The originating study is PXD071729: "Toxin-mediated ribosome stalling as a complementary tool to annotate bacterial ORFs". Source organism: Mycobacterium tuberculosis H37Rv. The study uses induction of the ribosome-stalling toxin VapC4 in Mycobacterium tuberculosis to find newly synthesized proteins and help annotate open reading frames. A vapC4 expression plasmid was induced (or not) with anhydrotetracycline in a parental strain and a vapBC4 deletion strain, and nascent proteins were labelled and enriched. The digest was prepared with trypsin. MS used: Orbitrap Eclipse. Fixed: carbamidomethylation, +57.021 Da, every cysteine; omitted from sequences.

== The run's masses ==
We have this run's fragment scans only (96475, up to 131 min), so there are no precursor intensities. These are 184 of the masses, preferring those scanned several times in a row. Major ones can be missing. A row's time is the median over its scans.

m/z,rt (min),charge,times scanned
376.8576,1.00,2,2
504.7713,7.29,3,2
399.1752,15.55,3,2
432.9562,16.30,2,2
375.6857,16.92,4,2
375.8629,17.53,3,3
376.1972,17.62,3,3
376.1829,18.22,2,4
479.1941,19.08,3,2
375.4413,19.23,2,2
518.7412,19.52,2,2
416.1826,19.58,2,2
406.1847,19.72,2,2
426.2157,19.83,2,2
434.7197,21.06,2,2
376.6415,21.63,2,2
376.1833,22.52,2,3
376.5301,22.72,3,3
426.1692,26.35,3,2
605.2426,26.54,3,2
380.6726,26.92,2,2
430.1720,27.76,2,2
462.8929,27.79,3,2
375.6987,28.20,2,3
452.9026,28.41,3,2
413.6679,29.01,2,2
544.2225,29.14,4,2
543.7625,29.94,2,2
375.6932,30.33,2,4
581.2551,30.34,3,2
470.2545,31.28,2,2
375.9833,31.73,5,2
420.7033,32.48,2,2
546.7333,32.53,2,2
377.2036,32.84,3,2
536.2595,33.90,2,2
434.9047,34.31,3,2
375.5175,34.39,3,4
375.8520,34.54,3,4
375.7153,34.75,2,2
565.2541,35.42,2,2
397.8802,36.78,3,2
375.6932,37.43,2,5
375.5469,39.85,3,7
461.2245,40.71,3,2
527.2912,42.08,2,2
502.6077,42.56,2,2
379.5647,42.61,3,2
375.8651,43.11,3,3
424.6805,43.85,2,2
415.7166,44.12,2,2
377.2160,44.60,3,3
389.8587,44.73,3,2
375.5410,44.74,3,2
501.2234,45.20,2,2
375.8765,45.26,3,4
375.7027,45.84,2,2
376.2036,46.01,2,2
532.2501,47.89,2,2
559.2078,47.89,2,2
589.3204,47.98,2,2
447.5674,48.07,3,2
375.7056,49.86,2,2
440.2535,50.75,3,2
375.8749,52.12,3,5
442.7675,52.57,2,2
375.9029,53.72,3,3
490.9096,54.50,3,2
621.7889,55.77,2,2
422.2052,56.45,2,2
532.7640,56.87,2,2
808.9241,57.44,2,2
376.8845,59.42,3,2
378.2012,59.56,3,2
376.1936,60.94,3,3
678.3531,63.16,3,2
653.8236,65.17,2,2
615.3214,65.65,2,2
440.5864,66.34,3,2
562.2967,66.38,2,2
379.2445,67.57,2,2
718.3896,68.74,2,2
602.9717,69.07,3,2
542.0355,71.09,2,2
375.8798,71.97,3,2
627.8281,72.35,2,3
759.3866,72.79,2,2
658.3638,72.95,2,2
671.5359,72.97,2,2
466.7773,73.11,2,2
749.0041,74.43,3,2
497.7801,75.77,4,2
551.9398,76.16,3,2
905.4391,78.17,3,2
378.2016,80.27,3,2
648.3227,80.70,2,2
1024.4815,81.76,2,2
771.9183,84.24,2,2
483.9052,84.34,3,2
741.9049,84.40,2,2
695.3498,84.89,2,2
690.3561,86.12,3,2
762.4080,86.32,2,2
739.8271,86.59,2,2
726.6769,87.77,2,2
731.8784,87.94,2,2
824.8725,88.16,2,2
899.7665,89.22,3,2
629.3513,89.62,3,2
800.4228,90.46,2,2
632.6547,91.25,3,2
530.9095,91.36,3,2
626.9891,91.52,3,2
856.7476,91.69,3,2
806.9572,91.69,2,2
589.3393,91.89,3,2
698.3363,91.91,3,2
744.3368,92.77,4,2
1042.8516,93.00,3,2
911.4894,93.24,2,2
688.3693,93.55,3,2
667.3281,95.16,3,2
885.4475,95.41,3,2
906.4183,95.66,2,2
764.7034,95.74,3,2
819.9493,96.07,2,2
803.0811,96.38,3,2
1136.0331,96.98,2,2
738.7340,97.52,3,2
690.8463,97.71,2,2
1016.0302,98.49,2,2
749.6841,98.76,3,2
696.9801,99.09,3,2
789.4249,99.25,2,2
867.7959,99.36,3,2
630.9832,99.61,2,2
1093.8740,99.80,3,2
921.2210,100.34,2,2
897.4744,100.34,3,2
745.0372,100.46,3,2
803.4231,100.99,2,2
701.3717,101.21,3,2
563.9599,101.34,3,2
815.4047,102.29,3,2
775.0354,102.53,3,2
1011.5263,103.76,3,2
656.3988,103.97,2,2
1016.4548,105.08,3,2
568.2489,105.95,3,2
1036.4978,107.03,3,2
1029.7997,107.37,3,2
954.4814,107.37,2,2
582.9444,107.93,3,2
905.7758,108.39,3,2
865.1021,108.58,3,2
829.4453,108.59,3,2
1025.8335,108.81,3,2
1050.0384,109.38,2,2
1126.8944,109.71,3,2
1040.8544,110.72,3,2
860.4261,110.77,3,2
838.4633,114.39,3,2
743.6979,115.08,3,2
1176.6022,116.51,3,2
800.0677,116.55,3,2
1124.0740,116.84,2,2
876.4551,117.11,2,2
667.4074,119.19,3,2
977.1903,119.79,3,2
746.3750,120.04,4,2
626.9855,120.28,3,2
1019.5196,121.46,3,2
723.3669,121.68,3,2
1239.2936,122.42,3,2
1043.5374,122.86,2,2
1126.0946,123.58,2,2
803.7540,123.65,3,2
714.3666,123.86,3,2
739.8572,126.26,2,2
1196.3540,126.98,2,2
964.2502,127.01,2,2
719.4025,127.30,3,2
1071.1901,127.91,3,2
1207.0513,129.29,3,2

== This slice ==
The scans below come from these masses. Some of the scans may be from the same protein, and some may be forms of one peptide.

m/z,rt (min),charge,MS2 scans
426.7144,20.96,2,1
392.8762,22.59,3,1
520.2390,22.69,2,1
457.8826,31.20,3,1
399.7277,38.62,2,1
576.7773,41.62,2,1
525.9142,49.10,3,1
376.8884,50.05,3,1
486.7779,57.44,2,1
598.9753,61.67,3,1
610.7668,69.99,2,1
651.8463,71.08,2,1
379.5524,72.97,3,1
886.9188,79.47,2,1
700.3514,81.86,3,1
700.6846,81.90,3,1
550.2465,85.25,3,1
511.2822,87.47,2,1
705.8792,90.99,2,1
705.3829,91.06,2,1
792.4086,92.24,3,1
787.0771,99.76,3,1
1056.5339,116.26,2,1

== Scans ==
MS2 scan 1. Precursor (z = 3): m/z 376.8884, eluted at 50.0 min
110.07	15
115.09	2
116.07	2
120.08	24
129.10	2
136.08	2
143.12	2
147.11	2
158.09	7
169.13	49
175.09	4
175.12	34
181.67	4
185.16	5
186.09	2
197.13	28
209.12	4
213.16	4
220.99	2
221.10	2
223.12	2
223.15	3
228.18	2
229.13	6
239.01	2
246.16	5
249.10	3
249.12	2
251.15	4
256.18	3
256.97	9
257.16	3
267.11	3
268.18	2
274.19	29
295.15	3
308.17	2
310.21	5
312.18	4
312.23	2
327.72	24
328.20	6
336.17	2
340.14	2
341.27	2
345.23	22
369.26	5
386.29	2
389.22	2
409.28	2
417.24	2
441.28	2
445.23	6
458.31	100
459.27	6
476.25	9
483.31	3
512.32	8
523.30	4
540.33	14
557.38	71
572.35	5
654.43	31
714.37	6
Interpreted peaks:
y1 +R: 175.12
y2 +V: 274.19
y3 +D: 389.22
y4 +S: 476.25
b2 +RV: 256.18
b3 +L: 369.26
b4 +N: 483.31
b5 +G: 540.33
y1-NH3: 158.09
y2-NH3: 257.16
b2-NH3++: 120.08
b5-NH3: 523.30
a2: 228.18
a3: 341.27
Likeliest peptide: RVLNGLSDVR
Match probability: 99%
From: Possible carboxylase (Rv1722, P71980)
Probable second peptide in the scan: VPVIVAR, charge 2, m/z 377.25; its peaks: b2 197.13, y2 246.16, y3 345.23, b4 409.28, y4 458.31, y5 557.38, y6 654.43

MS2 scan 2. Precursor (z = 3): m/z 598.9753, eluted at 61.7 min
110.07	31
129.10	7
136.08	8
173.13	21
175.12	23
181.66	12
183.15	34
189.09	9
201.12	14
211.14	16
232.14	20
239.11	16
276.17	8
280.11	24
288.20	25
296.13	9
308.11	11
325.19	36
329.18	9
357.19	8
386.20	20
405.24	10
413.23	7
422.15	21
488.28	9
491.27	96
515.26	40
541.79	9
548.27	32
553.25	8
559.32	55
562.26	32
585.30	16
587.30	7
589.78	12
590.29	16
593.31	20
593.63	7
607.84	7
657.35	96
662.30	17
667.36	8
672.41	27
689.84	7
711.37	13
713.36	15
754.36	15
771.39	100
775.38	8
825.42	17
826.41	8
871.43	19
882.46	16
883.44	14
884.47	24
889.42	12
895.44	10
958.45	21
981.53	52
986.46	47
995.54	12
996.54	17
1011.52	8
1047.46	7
Interpreted peaks:
y1 +R: 175.12
y2 +L: 288.20
y4 +AE: 488.28
y5 +A: 559.32
y6 +I: 672.41
y7++ +H: 405.24
y9 +SD: 1011.52
y10++ +A: 541.79
b3 +RAE: 357.19
b5 +VE: 585.30
b6 +Q: 713.36
b8 +AS: 871.43
b9 +D: 986.46
b10++ +H: 562.26
b13++ +IAA: 689.84
b14++ +E: 754.36
y14-H2O++: 775.38
b10-H2O++: 553.25
prec-NH3+++: 593.31
immonium H: 110.07
Likeliest peptide: RAEVEQASDHIAAELR
Match probability: 99%
From: Conserved protein (Rv1084, O53432)
Probable second peptide in the scan: CFNIM(+15.99)PADGR, charge 2, m/z 598.76; its peaks: y2 232.14, b2 308.11, b3 422.15, y5 515.26, y6 662.30, y8 889.42

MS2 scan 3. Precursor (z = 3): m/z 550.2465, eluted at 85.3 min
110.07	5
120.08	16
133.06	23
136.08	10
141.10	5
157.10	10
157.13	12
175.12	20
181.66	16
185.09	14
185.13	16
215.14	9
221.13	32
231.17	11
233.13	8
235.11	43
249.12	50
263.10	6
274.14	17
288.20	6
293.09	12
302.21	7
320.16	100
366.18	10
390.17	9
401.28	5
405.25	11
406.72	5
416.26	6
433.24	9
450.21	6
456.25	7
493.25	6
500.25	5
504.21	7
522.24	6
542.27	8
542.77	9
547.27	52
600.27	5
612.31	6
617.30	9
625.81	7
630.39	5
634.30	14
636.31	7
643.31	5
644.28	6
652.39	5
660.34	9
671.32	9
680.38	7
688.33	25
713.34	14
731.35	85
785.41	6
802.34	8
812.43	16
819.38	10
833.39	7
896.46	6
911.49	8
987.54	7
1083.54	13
Interpreted peaks:
y1 +R: 175.12
y2 +L: 288.20
y3 +L: 401.28
y5 +NH: 652.39
y6 +C: 812.43
y6++: 406.72
y7 +V: 911.49
y7++: 456.25
y9 +GD: 1083.54
y9++: 542.27
y11++ +GM: 636.31
b2 +DF: 263.10
a2: 235.11
immonium H: 110.07
immonium F: 120.08
y9++ isotope: 542.77
Likeliest peptide: DFDGMGDVCNHLLR
Match probability: 99%
From: Possible carboxylase (Rv1722, P71980)
Probable second peptide in the scan: APYENLMVPSPSMGR, charge 3, m/z 550.27; its peaks: y5 547.27, y6 634.30, b6 688.33, y7 731.35, b7 819.38

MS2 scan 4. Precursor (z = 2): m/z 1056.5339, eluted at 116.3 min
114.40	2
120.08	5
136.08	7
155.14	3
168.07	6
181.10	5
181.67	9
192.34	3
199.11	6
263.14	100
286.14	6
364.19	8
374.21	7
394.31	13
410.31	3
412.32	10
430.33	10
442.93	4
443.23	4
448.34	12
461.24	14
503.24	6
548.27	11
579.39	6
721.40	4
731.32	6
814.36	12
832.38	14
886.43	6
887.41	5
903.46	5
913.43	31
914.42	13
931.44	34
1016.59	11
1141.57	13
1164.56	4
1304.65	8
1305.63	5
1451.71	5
Interpreted peaks:
y2 +PF: 263.14
y3 +T: 364.19
y4 +P: 461.24
y5 +S: 548.27
b4: 503.24
b6 +NN: 731.32
b7 +T: 832.38
b8 +V: 931.44
b10 +PL: 1141.57
b11 +Y: 1304.65
b12 +F: 1451.71
y4-H2O: 443.23
b7-H2O: 814.36
b8-H2O: 913.43
b8-NH3: 914.42
PT-H2O internal: 181.10
PT internal: 199.11
SPT internal: 286.14
immonium F: 120.08
immonium Y: 136.08
Likeliest peptide: AFFHNNTVPLYFISPTPF
Match probability: 99%
From: Possible carboxylase (Rv1722, P71980)

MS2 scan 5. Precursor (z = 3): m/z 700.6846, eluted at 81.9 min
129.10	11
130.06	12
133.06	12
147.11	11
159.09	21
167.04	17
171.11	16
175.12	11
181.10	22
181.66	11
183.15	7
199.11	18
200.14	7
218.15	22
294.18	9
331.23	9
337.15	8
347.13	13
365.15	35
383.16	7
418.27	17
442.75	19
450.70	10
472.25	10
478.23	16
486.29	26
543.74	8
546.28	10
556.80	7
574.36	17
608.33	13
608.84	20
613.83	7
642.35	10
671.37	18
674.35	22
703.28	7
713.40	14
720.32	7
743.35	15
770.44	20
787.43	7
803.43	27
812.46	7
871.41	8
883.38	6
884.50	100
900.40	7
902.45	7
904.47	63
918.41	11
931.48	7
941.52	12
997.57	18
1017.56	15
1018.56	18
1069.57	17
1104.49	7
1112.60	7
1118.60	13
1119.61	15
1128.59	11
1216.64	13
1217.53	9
Interpreted peaks:
y1 +K: 147.11
y4 +PEI: 486.29
y6 +GQ: 671.37
y7 +V: 770.44
y10 +GGI: 997.57
b2 +GL: 171.11
b6: 743.35
b7 +Q: 871.41
y1-H2O: 129.10
immonium W: 159.09
Likeliest peptide: GLRDWDQCAGGIVGQPEIK selected as M+1
Match probability: 90%
From: Possible carboxylase (Rv1722, P71980)

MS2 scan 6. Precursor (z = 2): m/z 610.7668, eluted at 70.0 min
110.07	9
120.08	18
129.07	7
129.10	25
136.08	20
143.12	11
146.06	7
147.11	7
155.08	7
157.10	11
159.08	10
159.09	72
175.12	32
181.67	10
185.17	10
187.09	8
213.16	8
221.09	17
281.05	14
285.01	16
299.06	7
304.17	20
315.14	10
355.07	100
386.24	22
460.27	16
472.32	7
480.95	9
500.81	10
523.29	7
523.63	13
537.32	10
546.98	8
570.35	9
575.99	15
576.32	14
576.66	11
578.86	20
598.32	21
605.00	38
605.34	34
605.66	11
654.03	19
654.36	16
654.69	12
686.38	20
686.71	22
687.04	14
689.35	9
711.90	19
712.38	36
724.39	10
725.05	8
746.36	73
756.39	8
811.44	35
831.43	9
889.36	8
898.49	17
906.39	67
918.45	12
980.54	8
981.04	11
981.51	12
Interpreted peaks:
y1 +R: 175.12
y3 +VW: 460.27
y5 +ND: 689.35
y6 +G: 746.36
y7 +C: 906.39
b2 +GA: 129.07
b3 +W: 315.14
y7-NH3: 889.36
immonium W: 159.09
Likeliest peptide: GAWCGNDVWR
Match probability: 99%
From: Possible carboxylase (Rv1722, P71980)

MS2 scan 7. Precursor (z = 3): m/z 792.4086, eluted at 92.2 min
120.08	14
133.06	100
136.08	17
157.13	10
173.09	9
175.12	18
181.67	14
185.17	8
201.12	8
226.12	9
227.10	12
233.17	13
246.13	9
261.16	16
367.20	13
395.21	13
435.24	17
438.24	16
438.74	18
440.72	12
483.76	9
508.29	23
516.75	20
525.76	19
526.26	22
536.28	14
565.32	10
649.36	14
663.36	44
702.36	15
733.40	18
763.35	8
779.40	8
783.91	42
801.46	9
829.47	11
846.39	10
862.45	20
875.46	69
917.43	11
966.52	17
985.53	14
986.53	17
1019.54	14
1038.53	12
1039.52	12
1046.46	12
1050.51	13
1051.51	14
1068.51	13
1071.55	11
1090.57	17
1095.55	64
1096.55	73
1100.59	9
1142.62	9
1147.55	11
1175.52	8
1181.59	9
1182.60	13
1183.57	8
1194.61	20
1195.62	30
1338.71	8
Interpreted peaks:
y1 +R: 175.12
y3 +PY: 435.24
y4 +T: 536.28
y5 +L: 649.36
y7 +PE: 875.46
y7++: 438.24
y8 +Y: 1038.53
y9 +G: 1095.55
y10 +V: 1194.61
b4: 395.21
b5 +I: 508.29
b6 +G: 565.32
b8 +PA: 733.40
b8++: 367.20
b9++ +M(+15.99): 440.72
b11 +TS: 1068.51
b12 +L: 1181.59
b20++: 1019.54
b11-H2O: 1050.51
b11-H2O++: 525.76
GPA internal: 226.12
immonium Y: 136.08
y7++ isotope: 438.74
b11-H2O++ isotope: 526.26
b11-H2O isotope: 1051.51
y9 isotope: 1096.55
b12 isotope: 1182.60
Likeliest peptide: HGTVIGPAM(+15.99)TSLVGYPELTPYR
Match probability: 99%
From: Possible carboxylase (Rv1722, P71980)

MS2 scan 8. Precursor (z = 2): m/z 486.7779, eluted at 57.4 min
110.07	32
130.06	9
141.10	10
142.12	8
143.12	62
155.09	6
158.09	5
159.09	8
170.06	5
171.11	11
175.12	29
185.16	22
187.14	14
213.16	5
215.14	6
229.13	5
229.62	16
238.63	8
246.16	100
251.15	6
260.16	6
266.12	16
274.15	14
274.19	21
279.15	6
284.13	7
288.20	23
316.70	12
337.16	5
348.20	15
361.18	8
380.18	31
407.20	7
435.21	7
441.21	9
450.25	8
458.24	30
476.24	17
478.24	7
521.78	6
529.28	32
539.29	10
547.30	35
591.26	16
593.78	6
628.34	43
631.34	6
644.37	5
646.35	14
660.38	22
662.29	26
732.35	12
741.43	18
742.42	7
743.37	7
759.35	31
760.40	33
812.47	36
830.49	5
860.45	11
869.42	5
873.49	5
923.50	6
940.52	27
Against scan 1, the neutral mass is about 156.10 Da lighter. Recurring here: that scan's y1, y2 and y4. Shifted by that mass: that scan's b3 to 213.16 (b2 here).
Interpreted peaks:
y1 +R: 175.12
y2 +V: 274.19
y4 +SD: 476.24
y6 +GL: 646.35
y7 +N: 760.40
y8 +L: 873.49
b2 +VL: 213.16
y1-NH3: 158.09
y4-H2O: 458.24
y4-H2O++: 229.62
y6-H2O: 628.34
y7-NH3: 743.37
a2: 185.16
Likeliest peptide: VLNGLSDVR
Match probability: 99%
From: Possible carboxylase (Rv1722, P71980)
Probable second peptide in the scan: AVPIHQAIVAPDAR, charge 3, m/z 486.61; its peaks: b2 171.11, y2 246.16, y3 361.18, y5 529.28, y7 741.43, y8 812.47, b8 830.49, y9 940.52

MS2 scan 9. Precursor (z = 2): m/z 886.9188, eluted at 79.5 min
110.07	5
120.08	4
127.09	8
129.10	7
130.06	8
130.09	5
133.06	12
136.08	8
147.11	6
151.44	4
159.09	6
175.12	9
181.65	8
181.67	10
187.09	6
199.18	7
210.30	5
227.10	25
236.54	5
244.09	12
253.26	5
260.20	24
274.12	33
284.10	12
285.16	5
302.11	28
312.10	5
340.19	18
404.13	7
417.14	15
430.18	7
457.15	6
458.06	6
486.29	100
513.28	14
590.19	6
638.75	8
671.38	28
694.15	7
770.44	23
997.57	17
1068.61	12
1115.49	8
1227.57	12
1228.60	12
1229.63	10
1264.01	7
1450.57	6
Interpreted peaks:
y1 +K: 147.11
y2 +I: 260.20
y4 +PE: 486.29
y6 +GQ: 671.38
y7 +V: 770.44
y10 +GGI: 997.57
y11 +A: 1068.61
b2 +DW: 302.11
b3 +D: 417.14
y1-H2O: 129.10
y1-NH3: 130.09
b2-H2O: 284.10
a2: 274.12
PE internal: 227.10
DQ internal: 244.09
VGQ internal: 285.16
PEI internal: 340.19
immonium W: 159.09
Likeliest peptide: DWDQCAGGIVGQPEIK
Match probability: 99%
From: Possible carboxylase (Rv1722, P71980)

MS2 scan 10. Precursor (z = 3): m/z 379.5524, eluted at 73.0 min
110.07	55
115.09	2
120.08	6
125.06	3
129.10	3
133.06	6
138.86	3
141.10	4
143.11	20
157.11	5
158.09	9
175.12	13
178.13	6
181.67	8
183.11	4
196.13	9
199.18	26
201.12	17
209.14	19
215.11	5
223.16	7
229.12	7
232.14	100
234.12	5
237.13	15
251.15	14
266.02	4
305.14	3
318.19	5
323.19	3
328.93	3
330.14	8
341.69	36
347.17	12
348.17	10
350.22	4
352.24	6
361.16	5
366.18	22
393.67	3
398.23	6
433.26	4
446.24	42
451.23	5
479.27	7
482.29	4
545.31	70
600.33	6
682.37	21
Interpreted peaks:
y1 +R: 175.12
y2 +G: 232.14
y3 +D: 347.17
y4 +V: 446.24
y5 +V: 545.31
y6 +H: 682.37
y6++: 341.69
y7++ +L: 398.23
y1-H2O: 157.11
y1-NH3: 158.09
y2-NH3: 215.11
y3-NH3: 330.14
a2: 199.18
LD-CO internal: 201.12
HV-CO internal: 209.14
LH-CO internal: 223.16
LD internal: 229.12
HV internal: 237.13
LH internal: 251.15
LHV internal: 350.22
DLH internal: 366.18
HVVD internal: 451.23
LDLH internal: 479.27
immonium H: 110.07
Likeliest peptide: LLDLHVVDGR
Match probability: 99%
From: Conserved protein (Rv1084, O53432)

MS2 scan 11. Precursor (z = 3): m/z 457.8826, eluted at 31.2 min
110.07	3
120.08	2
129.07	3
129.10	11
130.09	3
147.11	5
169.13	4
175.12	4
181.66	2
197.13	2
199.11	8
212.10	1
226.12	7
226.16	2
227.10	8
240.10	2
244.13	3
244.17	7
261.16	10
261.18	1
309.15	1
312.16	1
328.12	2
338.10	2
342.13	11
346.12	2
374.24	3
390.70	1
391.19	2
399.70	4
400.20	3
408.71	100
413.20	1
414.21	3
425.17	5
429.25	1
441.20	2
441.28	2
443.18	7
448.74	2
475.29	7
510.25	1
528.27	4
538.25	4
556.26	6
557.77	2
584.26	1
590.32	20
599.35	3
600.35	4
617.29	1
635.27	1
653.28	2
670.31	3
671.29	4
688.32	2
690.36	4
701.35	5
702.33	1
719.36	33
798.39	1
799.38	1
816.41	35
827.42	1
Interpreted peaks:
y1 +K: 147.11
y2 +P: 244.17
y5 +GGA: 429.25
y8 +GGF: 690.36
y9 +H: 827.42
y9++: 414.21
y12++ +DTA: 557.77
y1-H2O: 129.10
y1-NH3: 130.09
y2-H2O: 226.16
b2-H2O: 240.10
immonium H: 110.07
immonium F: 120.08
Likeliest peptide: EQDTAHGGFGGAPK
Match probability: 90%
From: Conserved protein (Rv1084, O53432)
Probable second peptide in the scan: VPEDTLNK, charge 2, m/z 458.24; its peaks: b2 197.13, y2 261.16, y3 374.24, b4 441.20, y4 475.29, y5 590.32, y6 719.36, y7 816.41

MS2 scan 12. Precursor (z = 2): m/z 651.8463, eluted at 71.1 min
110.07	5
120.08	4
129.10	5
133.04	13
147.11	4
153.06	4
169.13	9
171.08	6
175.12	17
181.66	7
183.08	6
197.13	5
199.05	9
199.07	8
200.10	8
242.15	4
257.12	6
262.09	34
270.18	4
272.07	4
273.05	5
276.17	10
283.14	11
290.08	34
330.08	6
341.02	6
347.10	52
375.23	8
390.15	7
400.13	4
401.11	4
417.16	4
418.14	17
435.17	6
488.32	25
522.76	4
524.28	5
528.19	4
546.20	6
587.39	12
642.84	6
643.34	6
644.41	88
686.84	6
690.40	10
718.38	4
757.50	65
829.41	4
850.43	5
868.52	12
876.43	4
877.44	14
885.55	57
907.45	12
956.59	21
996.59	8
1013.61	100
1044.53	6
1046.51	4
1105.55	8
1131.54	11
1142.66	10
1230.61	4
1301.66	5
Interpreted peaks:
y1 +R: 175.12
y2 +T: 276.17
y3 +V: 375.23
y4 +L: 488.32
y5 +V: 587.39
y6 +G: 644.41
y7 +L: 757.50
y8 +Q: 885.55
y9 +A: 956.59
y10 +G: 1013.61
y11 +E: 1142.66
b2 +CE: 290.08
b3 +G: 347.10
b4 +A: 418.14
b5 +Q: 546.20
y8-NH3: 868.52
y10-NH3: 996.59
b2-H2O: 272.07
b4-H2O: 400.13
b5-H2O: 528.19
a1: 133.04
a2: 262.09
a4: 390.15
prec-H2O++: 642.84
prec-NH3++: 643.34
QL internal: 242.15
GAQ internal: 257.12
LGV internal: 270.18
Likeliest peptide: CEGAQLGVLVTR
Match probability: 99%
From: Possible carboxylase (Rv1722, P71980)
Probable second peptide in the scan: AQPGQVAAVSHGCPSALFR, charge 3, m/z 651.66; its peaks: b2 200.10, y6 690.40, y8 907.45, y10 1131.54, y11 1230.61

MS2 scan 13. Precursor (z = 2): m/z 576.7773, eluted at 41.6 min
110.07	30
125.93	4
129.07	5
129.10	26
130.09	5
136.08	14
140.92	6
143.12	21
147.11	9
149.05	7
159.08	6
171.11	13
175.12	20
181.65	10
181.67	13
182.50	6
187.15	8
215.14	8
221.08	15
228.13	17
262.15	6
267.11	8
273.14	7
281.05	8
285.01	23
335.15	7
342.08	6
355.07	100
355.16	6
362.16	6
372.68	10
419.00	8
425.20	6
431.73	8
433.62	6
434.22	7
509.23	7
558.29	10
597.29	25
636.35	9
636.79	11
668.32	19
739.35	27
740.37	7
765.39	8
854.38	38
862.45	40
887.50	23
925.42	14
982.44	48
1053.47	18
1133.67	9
Interpreted peaks:
y1 +R: 175.12
y2 +C: 335.15
y3 +V: 434.22
y4 +Y: 597.29
y5 +A: 668.32
y6 +A: 739.35
y7 +D: 854.38
y8 +A: 925.42
y9 +G: 982.44
y10 +A: 1053.47
b2 +VA: 171.11
b3 +G: 228.13
a2: 143.12
immonium Y: 136.08
Likeliest peptide: VAGADAAYVCR
Match probability: 99%
From: Conserved protein (Rv1084, O53432)

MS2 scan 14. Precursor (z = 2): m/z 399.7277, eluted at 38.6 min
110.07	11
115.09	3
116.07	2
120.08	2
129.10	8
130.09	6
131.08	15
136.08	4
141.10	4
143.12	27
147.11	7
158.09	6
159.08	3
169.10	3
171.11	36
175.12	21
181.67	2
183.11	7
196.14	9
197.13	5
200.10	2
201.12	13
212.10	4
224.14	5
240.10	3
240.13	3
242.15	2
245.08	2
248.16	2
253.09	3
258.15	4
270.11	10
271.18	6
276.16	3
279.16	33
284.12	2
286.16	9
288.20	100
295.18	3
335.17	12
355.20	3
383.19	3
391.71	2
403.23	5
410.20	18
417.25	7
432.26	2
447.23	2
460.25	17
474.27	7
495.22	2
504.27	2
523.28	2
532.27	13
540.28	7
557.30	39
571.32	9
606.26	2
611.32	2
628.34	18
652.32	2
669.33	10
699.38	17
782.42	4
Interpreted peaks:
y1 +R: 175.12
y2 +L: 288.20
y3 +D: 403.23
y4 +G: 460.25
y5 +P: 557.30
y5++: 279.16
y6 +A: 628.34
y7 +A: 699.38
b2 +VA: 171.11
b3 +A: 242.15
y1-NH3: 158.09
y2-NH3: 271.18
y5-NH3: 540.28
y6-NH3: 611.32
b3-H2O: 224.14
a2: 143.12
AP-CO internal: 141.10
AP internal: 169.10
AAP internal: 240.13
PGD internal: 270.11
PGDL internal: 383.19
Likeliest peptide: VAAPGDLR
Match probability: 99%
From: Possible carboxylase (Rv1722, P71980)
Probable second peptide in the scan: SAQELHDELR, charge 3, m/z 399.87; its peaks: b2 159.08, y3 417.25, y4 532.27, y5 669.33, y6 782.42

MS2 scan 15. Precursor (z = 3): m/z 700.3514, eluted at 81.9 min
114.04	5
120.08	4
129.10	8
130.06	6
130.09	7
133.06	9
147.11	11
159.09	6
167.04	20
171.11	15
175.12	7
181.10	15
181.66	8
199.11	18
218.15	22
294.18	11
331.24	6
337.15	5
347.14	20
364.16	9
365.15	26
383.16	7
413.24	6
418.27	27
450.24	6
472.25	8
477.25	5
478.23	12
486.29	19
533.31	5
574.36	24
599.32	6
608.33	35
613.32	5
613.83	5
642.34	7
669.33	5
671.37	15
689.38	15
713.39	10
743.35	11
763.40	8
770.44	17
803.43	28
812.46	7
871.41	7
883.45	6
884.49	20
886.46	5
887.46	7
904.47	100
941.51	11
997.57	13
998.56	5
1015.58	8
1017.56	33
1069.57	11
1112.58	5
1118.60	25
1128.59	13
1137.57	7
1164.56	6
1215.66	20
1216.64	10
Against scan 9, this peptide measures about 326.21 Da heavier. Shared peaks include scan 9's y1, y4, y6, y7 and y10. Shifted by that mass: that scan's b3 to 743.35 (b6 here).
Interpreted peaks:
y1 +K: 147.11
y4 +PEI: 486.29
y6 +GQ: 671.37
y7 +V: 770.44
y10 +GGI: 997.57
b2 +GL: 171.11
b6: 743.35
b7 +Q: 871.41
y1-H2O: 129.10
y1-NH3: 130.09
immonium W: 159.09
Likeliest peptide: GLRDWDQCAGGIVGQPEIK
Match probability: 90%
From: Possible carboxylase (Rv1722, P71980)

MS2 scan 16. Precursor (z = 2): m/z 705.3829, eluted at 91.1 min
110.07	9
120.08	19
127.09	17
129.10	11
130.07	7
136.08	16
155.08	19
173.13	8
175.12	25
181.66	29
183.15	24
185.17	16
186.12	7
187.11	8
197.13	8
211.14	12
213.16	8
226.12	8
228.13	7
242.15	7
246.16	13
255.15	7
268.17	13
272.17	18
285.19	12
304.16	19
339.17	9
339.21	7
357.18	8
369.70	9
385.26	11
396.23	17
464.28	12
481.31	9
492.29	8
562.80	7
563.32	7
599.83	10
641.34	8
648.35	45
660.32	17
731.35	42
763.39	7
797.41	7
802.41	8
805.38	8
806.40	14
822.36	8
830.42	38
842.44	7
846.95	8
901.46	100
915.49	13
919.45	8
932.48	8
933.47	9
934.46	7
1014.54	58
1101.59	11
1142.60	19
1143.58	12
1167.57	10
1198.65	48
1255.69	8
Interpreted peaks:
y1 +R: 175.12
y2 +P: 272.17
y3 +L: 385.26
y5 +CD: 660.32
y6 +A: 731.35
y7 +V: 830.42
y8 +A: 901.46
y9 +I: 1014.54
y10 +Q: 1142.60
y11 +L: 1255.69
b2 +GP: 155.08
b3 +L: 268.17
b4 +Q: 396.23
y2-NH3: 255.15
y6-H2O++: 357.18
y10-H2O++: 562.80
b5-NH3: 492.29
b6-NH3: 563.32
a2: 127.09
PL-CO internal: 183.15
PL internal: 211.14
LQ internal: 242.15
PLQ internal: 339.21
Likeliest peptide: GPLQIAVACDLPR
Match probability: 99%
From: Conserved protein (Rv1084, O53432)

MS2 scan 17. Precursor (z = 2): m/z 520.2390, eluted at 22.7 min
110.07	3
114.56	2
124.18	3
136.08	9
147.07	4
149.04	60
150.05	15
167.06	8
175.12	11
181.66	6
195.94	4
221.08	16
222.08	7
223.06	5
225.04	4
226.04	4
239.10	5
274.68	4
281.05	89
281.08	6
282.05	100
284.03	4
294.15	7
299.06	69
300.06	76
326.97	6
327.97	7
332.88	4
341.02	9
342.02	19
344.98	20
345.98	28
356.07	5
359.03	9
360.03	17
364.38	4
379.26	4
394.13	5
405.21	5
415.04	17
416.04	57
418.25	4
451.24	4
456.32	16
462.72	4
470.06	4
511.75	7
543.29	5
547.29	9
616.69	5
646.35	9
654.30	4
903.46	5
Interpreted peaks:
y1 +R: 175.12
y3 +TE: 405.21
y5 +QL: 646.35
y7++ +DY: 462.72
b3 +DDY: 394.13
immonium Y: 136.08
Likeliest peptide: DDYQLTER
Match probability: 25%
From: Possible carboxylase (Rv1722, P71980), if the peptide is right

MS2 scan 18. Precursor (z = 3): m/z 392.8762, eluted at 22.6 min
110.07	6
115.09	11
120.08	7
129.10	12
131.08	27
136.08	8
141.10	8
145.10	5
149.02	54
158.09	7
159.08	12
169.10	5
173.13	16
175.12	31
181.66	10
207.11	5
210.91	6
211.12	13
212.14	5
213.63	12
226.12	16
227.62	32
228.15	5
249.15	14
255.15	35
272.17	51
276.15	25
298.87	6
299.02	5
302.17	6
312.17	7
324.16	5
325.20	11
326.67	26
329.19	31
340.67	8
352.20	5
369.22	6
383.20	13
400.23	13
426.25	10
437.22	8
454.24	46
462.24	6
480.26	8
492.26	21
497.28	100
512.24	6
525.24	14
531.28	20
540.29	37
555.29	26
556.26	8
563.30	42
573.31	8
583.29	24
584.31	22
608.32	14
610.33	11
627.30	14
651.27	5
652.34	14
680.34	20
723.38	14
Interpreted peaks:
y1 +R: 175.12
y2 +P: 272.17
y3 +Q: 400.23
y4 +P: 497.28
y4++: 249.15
y6 +PE: 723.38
y9++ +ARE: 540.29
b2 +PA: 169.10
b3 +R: 325.20
b4 +E: 454.24
b4++: 227.62
b5++ +P: 276.15
b6 +E: 680.34
b6++: 340.67
y1-NH3: 158.09
y2-NH3: 255.15
y3-NH3: 383.20
y4-NH3: 480.26
y5-H2O: 608.32
y9-H2O++: 531.28
b4-NH3: 437.22
a2: 141.10
a4: 426.25
a6: 652.34
PQ internal: 226.12
AR internal: 228.15
REPE internal: 512.24
Likeliest peptide: PAREPEPQPR
Match probability: 99%
From: Possible carboxylase (Rv1722, P71980)

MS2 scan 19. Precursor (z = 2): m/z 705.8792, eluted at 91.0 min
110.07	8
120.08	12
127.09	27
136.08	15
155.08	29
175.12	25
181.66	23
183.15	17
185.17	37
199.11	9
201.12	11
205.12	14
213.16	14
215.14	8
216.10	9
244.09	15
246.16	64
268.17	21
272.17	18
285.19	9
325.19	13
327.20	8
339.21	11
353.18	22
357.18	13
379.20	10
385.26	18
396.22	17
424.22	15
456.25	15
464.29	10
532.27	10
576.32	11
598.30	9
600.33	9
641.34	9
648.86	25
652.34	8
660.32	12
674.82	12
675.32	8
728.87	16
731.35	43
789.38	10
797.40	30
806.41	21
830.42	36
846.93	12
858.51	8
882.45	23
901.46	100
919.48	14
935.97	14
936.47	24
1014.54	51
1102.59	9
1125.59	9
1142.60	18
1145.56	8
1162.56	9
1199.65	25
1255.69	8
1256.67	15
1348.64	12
Interpreted peaks:
y1 +R: 175.12
y2 +P: 272.17
y3 +L: 385.26
y5 +CD: 660.32
y6 +A: 731.35
y7 +V: 830.42
y8 +A: 901.46
y9 +I: 1014.54
y10 +Q: 1142.60
y11 +L: 1255.69
b2 +GP: 155.08
b3 +L: 268.17
b4 +Q: 396.22
y6-H2O++: 357.18
y10-NH3: 1125.59
b4-NH3: 379.20
a2: 127.09
PLQ internal: 339.21
Likeliest peptide: GPLQIAVACDLPR selected as M+1
Match probability: 90%
From: Conserved protein (Rv1084, O53432)

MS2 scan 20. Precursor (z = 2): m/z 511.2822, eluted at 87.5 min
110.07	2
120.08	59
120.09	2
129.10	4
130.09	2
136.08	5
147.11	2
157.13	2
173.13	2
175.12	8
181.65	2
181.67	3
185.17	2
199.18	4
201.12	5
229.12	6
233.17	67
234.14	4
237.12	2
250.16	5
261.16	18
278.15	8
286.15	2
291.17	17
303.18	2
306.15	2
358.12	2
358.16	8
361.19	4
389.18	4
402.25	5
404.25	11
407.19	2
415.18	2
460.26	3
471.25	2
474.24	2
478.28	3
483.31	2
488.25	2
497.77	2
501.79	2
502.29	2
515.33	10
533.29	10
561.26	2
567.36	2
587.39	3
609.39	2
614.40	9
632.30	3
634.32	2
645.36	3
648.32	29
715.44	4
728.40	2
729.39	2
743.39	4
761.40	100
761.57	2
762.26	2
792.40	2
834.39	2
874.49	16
Interpreted peaks:
y1 +K: 147.11
y2 +S: 234.14
y3 +G: 291.17
y4 +L: 404.25
y5 +E: 533.29
y6 +D: 648.32
y7 +L: 761.40
y8 +L: 874.49
b2 +FL: 261.16
y1-H2O: 129.10
y1-NH3: 130.09
y7-H2O: 743.39
a2: 233.17
LD-CO internal: 201.12
LD internal: 229.12
LDE internal: 358.16
DELG internal: 415.18
LLDE internal: 471.25
immonium F: 120.08
Likeliest peptide: FLLDELGSK
Match probability: 99%
From: Conserved protein (Rv1084, O53432)

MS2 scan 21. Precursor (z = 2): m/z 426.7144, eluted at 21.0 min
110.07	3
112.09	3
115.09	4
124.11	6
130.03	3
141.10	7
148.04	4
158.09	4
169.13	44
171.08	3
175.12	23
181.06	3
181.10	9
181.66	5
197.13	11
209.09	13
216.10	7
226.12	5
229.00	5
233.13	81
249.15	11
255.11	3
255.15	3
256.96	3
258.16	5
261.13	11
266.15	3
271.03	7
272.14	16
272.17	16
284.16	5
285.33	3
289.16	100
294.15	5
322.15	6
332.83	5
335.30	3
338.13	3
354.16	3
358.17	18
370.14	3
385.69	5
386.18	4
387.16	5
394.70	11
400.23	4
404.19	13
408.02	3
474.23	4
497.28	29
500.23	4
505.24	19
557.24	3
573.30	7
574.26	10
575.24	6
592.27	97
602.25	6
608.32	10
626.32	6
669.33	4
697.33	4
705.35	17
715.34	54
Against scan 18, this peptide measures about 324.19 Da lighter. Recurring here: that scan's y1, y2, y3, y4 and y4++.
Interpreted peaks:
y1 +R: 175.12
y2 +P: 272.17
y3 +Q: 400.23
y4 +P: 497.28
y4++: 249.15
y5 +E: 626.32
y1-NH3: 158.09
y2-NH3: 255.15
y5-H2O: 608.32
b2-H2O: 209.09
b3-H2O: 338.13
immonium R-NH3: 112.09
Likeliest peptide: EPEPQPR
Match probability: 99%
From: Possible carboxylase (Rv1722, P71980)
Probable second peptide in the scan: M(+15.99)LSTDNR, charge 2, m/z 426.70; its peaks: b2 261.13, y2 289.16, y3 404.19, y4 505.24, y5 592.27, y6 705.35

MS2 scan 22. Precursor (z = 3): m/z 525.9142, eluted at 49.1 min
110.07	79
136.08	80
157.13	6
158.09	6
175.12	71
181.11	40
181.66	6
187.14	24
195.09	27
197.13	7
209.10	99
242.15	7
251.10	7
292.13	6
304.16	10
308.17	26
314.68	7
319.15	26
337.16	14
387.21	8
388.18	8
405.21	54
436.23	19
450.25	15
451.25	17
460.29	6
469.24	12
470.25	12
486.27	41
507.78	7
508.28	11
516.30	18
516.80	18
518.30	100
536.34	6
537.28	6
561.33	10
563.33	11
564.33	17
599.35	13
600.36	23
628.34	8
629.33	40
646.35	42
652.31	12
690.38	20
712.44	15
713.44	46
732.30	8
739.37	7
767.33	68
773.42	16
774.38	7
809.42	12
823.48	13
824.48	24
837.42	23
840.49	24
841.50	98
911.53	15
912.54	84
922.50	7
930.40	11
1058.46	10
Interpreted peaks:
y1 +R: 175.12
y2 +E: 304.16
y3 +T: 405.21
y4 +L: 518.30
y5 +Q: 646.35
y6 +Y: 809.42
b2 +GH: 195.09
b3 +L: 308.17
b4 +Q: 436.23
b5 +T: 537.28
b6 +D: 652.31
b7 +D: 767.33
b8 +Y: 930.40
b9 +Q: 1058.46
y1-NH3: 158.09
y3-NH3: 388.18
y5-H2O: 628.34
y5-NH3: 629.33
y5-H2O++: 314.68
LQ internal: 242.15
YQ internal: 292.13
immonium H: 110.07
immonium Y: 136.08
Likeliest peptide: GHLQTDDYQLTER
Match probability: 90%
From: Possible carboxylase (Rv1722, P71980)

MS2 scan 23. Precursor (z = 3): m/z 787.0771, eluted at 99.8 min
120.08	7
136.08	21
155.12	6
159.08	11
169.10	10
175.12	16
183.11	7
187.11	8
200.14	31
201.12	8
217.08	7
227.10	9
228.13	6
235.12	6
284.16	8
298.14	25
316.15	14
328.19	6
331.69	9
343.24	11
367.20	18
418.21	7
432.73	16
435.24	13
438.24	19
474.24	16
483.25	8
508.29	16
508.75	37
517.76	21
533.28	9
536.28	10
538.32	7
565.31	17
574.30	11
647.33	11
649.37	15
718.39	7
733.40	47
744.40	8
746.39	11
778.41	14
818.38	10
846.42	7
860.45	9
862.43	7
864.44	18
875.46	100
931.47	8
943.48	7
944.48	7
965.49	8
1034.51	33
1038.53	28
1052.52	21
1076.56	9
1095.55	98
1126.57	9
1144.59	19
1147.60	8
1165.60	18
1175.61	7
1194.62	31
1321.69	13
Compared with scan 7, the neutral mass is about 15.99 Da lighter. Recurring here: that scan's y3, y4, y5, y7, y7++, y8, y9 and y10. Shifted by that mass, divided by the ion's charge: that scan's b9++ to 432.73, b11 to 1052.52, b12 to 1165.60.
Interpreted peaks:
y1 +R: 175.12
y3 +PY: 435.24
y4 +T: 536.28
y5 +L: 649.37
y6 +E: 778.41
y7 +P: 875.46
y7++: 438.24
y8 +Y: 1038.53
y9 +G: 1095.55
y10 +V: 1194.62
b5: 508.29
b6 +G: 565.31
b7++ +P: 331.69
b8 +A: 733.40
b8++: 367.20
b9 +M: 864.44
b9++: 432.73
b10 +T: 965.49
b10++: 483.25
b11 +S: 1052.52
b12 +L: 1165.60
b14 +VG: 1321.69
y3-NH3: 418.21
b9-H2O: 846.42
b10-H2O++: 474.24
b11-H2O: 1034.51
b11-H2O++: 517.76
b12-H2O: 1147.60
b12-H2O++: 574.30
PA internal: 169.10
TV-H2O internal: 183.11
TV internal: 201.12
PE internal: 227.10
immonium Y: 136.08
Likeliest peptide: HGTVIGPAMTSLVGYPELTPYR
Match probability: 99%
From: Possible carboxylase (Rv1722, P71980)

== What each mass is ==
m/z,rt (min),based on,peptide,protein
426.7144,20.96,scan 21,EPEPQPR,Possible carboxylase (P71980)
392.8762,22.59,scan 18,PAREPEPQPR,Possible carboxylase (P71980)
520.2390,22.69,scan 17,DDYQLTER (only a guess),"Possible carboxylase (P71980), if the peptide is right"
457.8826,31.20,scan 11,EQDTAHGGFGGAPK,Conserved protein (O53432)
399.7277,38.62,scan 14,VAAPGDLR,Possible carboxylase (P71980)
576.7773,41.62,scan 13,VAGADAAYVCR,Conserved protein (O53432)
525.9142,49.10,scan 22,GHLQTDDYQLTER,Possible carboxylase (P71980)
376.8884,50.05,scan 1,RVLNGLSDVR,Possible carboxylase (P71980)
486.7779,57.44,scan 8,VLNGLSDVR,Possible carboxylase (P71980)
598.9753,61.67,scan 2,RAEVEQASDHIAAELR,Conserved protein (O53432)
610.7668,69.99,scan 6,GAWCGNDVWR,Possible carboxylase (P71980)
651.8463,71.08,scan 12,CEGAQLGVLVTR,Possible carboxylase (P71980)
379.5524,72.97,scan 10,LLDLHVVDGR,Conserved protein (O53432)
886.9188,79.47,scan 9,DWDQCAGGIVGQPEIK,Possible carboxylase (P71980)
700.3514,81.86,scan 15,GLRDWDQCAGGIVGQPEIK,Possible carboxylase (P71980)
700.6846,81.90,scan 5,GLRDWDQCAGGIVGQPEIK selected as M+1,Possible carboxylase (P71980)
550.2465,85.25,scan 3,DFDGMGDVCNHLLR,Possible carboxylase (P71980)
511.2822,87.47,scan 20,FLLDELGSK,Conserved protein (O53432)
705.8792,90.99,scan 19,GPLQIAVACDLPR selected as M+1,Conserved protein (O53432)
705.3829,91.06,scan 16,GPLQIAVACDLPR,Conserved protein (O53432)
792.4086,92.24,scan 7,HGTVIGPAM(+15.99)TSLVGYPELTPYR,Possible carboxylase (P71980)
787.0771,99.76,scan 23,HGTVIGPAMTSLVGYPELTPYR,Possible carboxylase (P71980)
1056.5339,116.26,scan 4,AFFHNNTVPLYFISPTPF,Possible carboxylase (P71980)

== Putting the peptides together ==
- Scans 1, 3, 4, 5, 6, 7, 8, 9, 12, 14, 15, 18, 21, 22 and 23: 13 peptides of Possible carboxylase (Rv1722, P71980). These scans cover residues 4-41, 79-92, 202-220, 239-270 and 431-463 of its 494 residues. Scan 17 may belong here too.
- Scans 2, 10, 11, 13, 16, 19 and 20: 6 peptides of Conserved protein (Rv1084, O53432). These scans cover residues 150-165, 193-206, 302-310, 440-449, 595-607 and 641-651 of its 673 residues.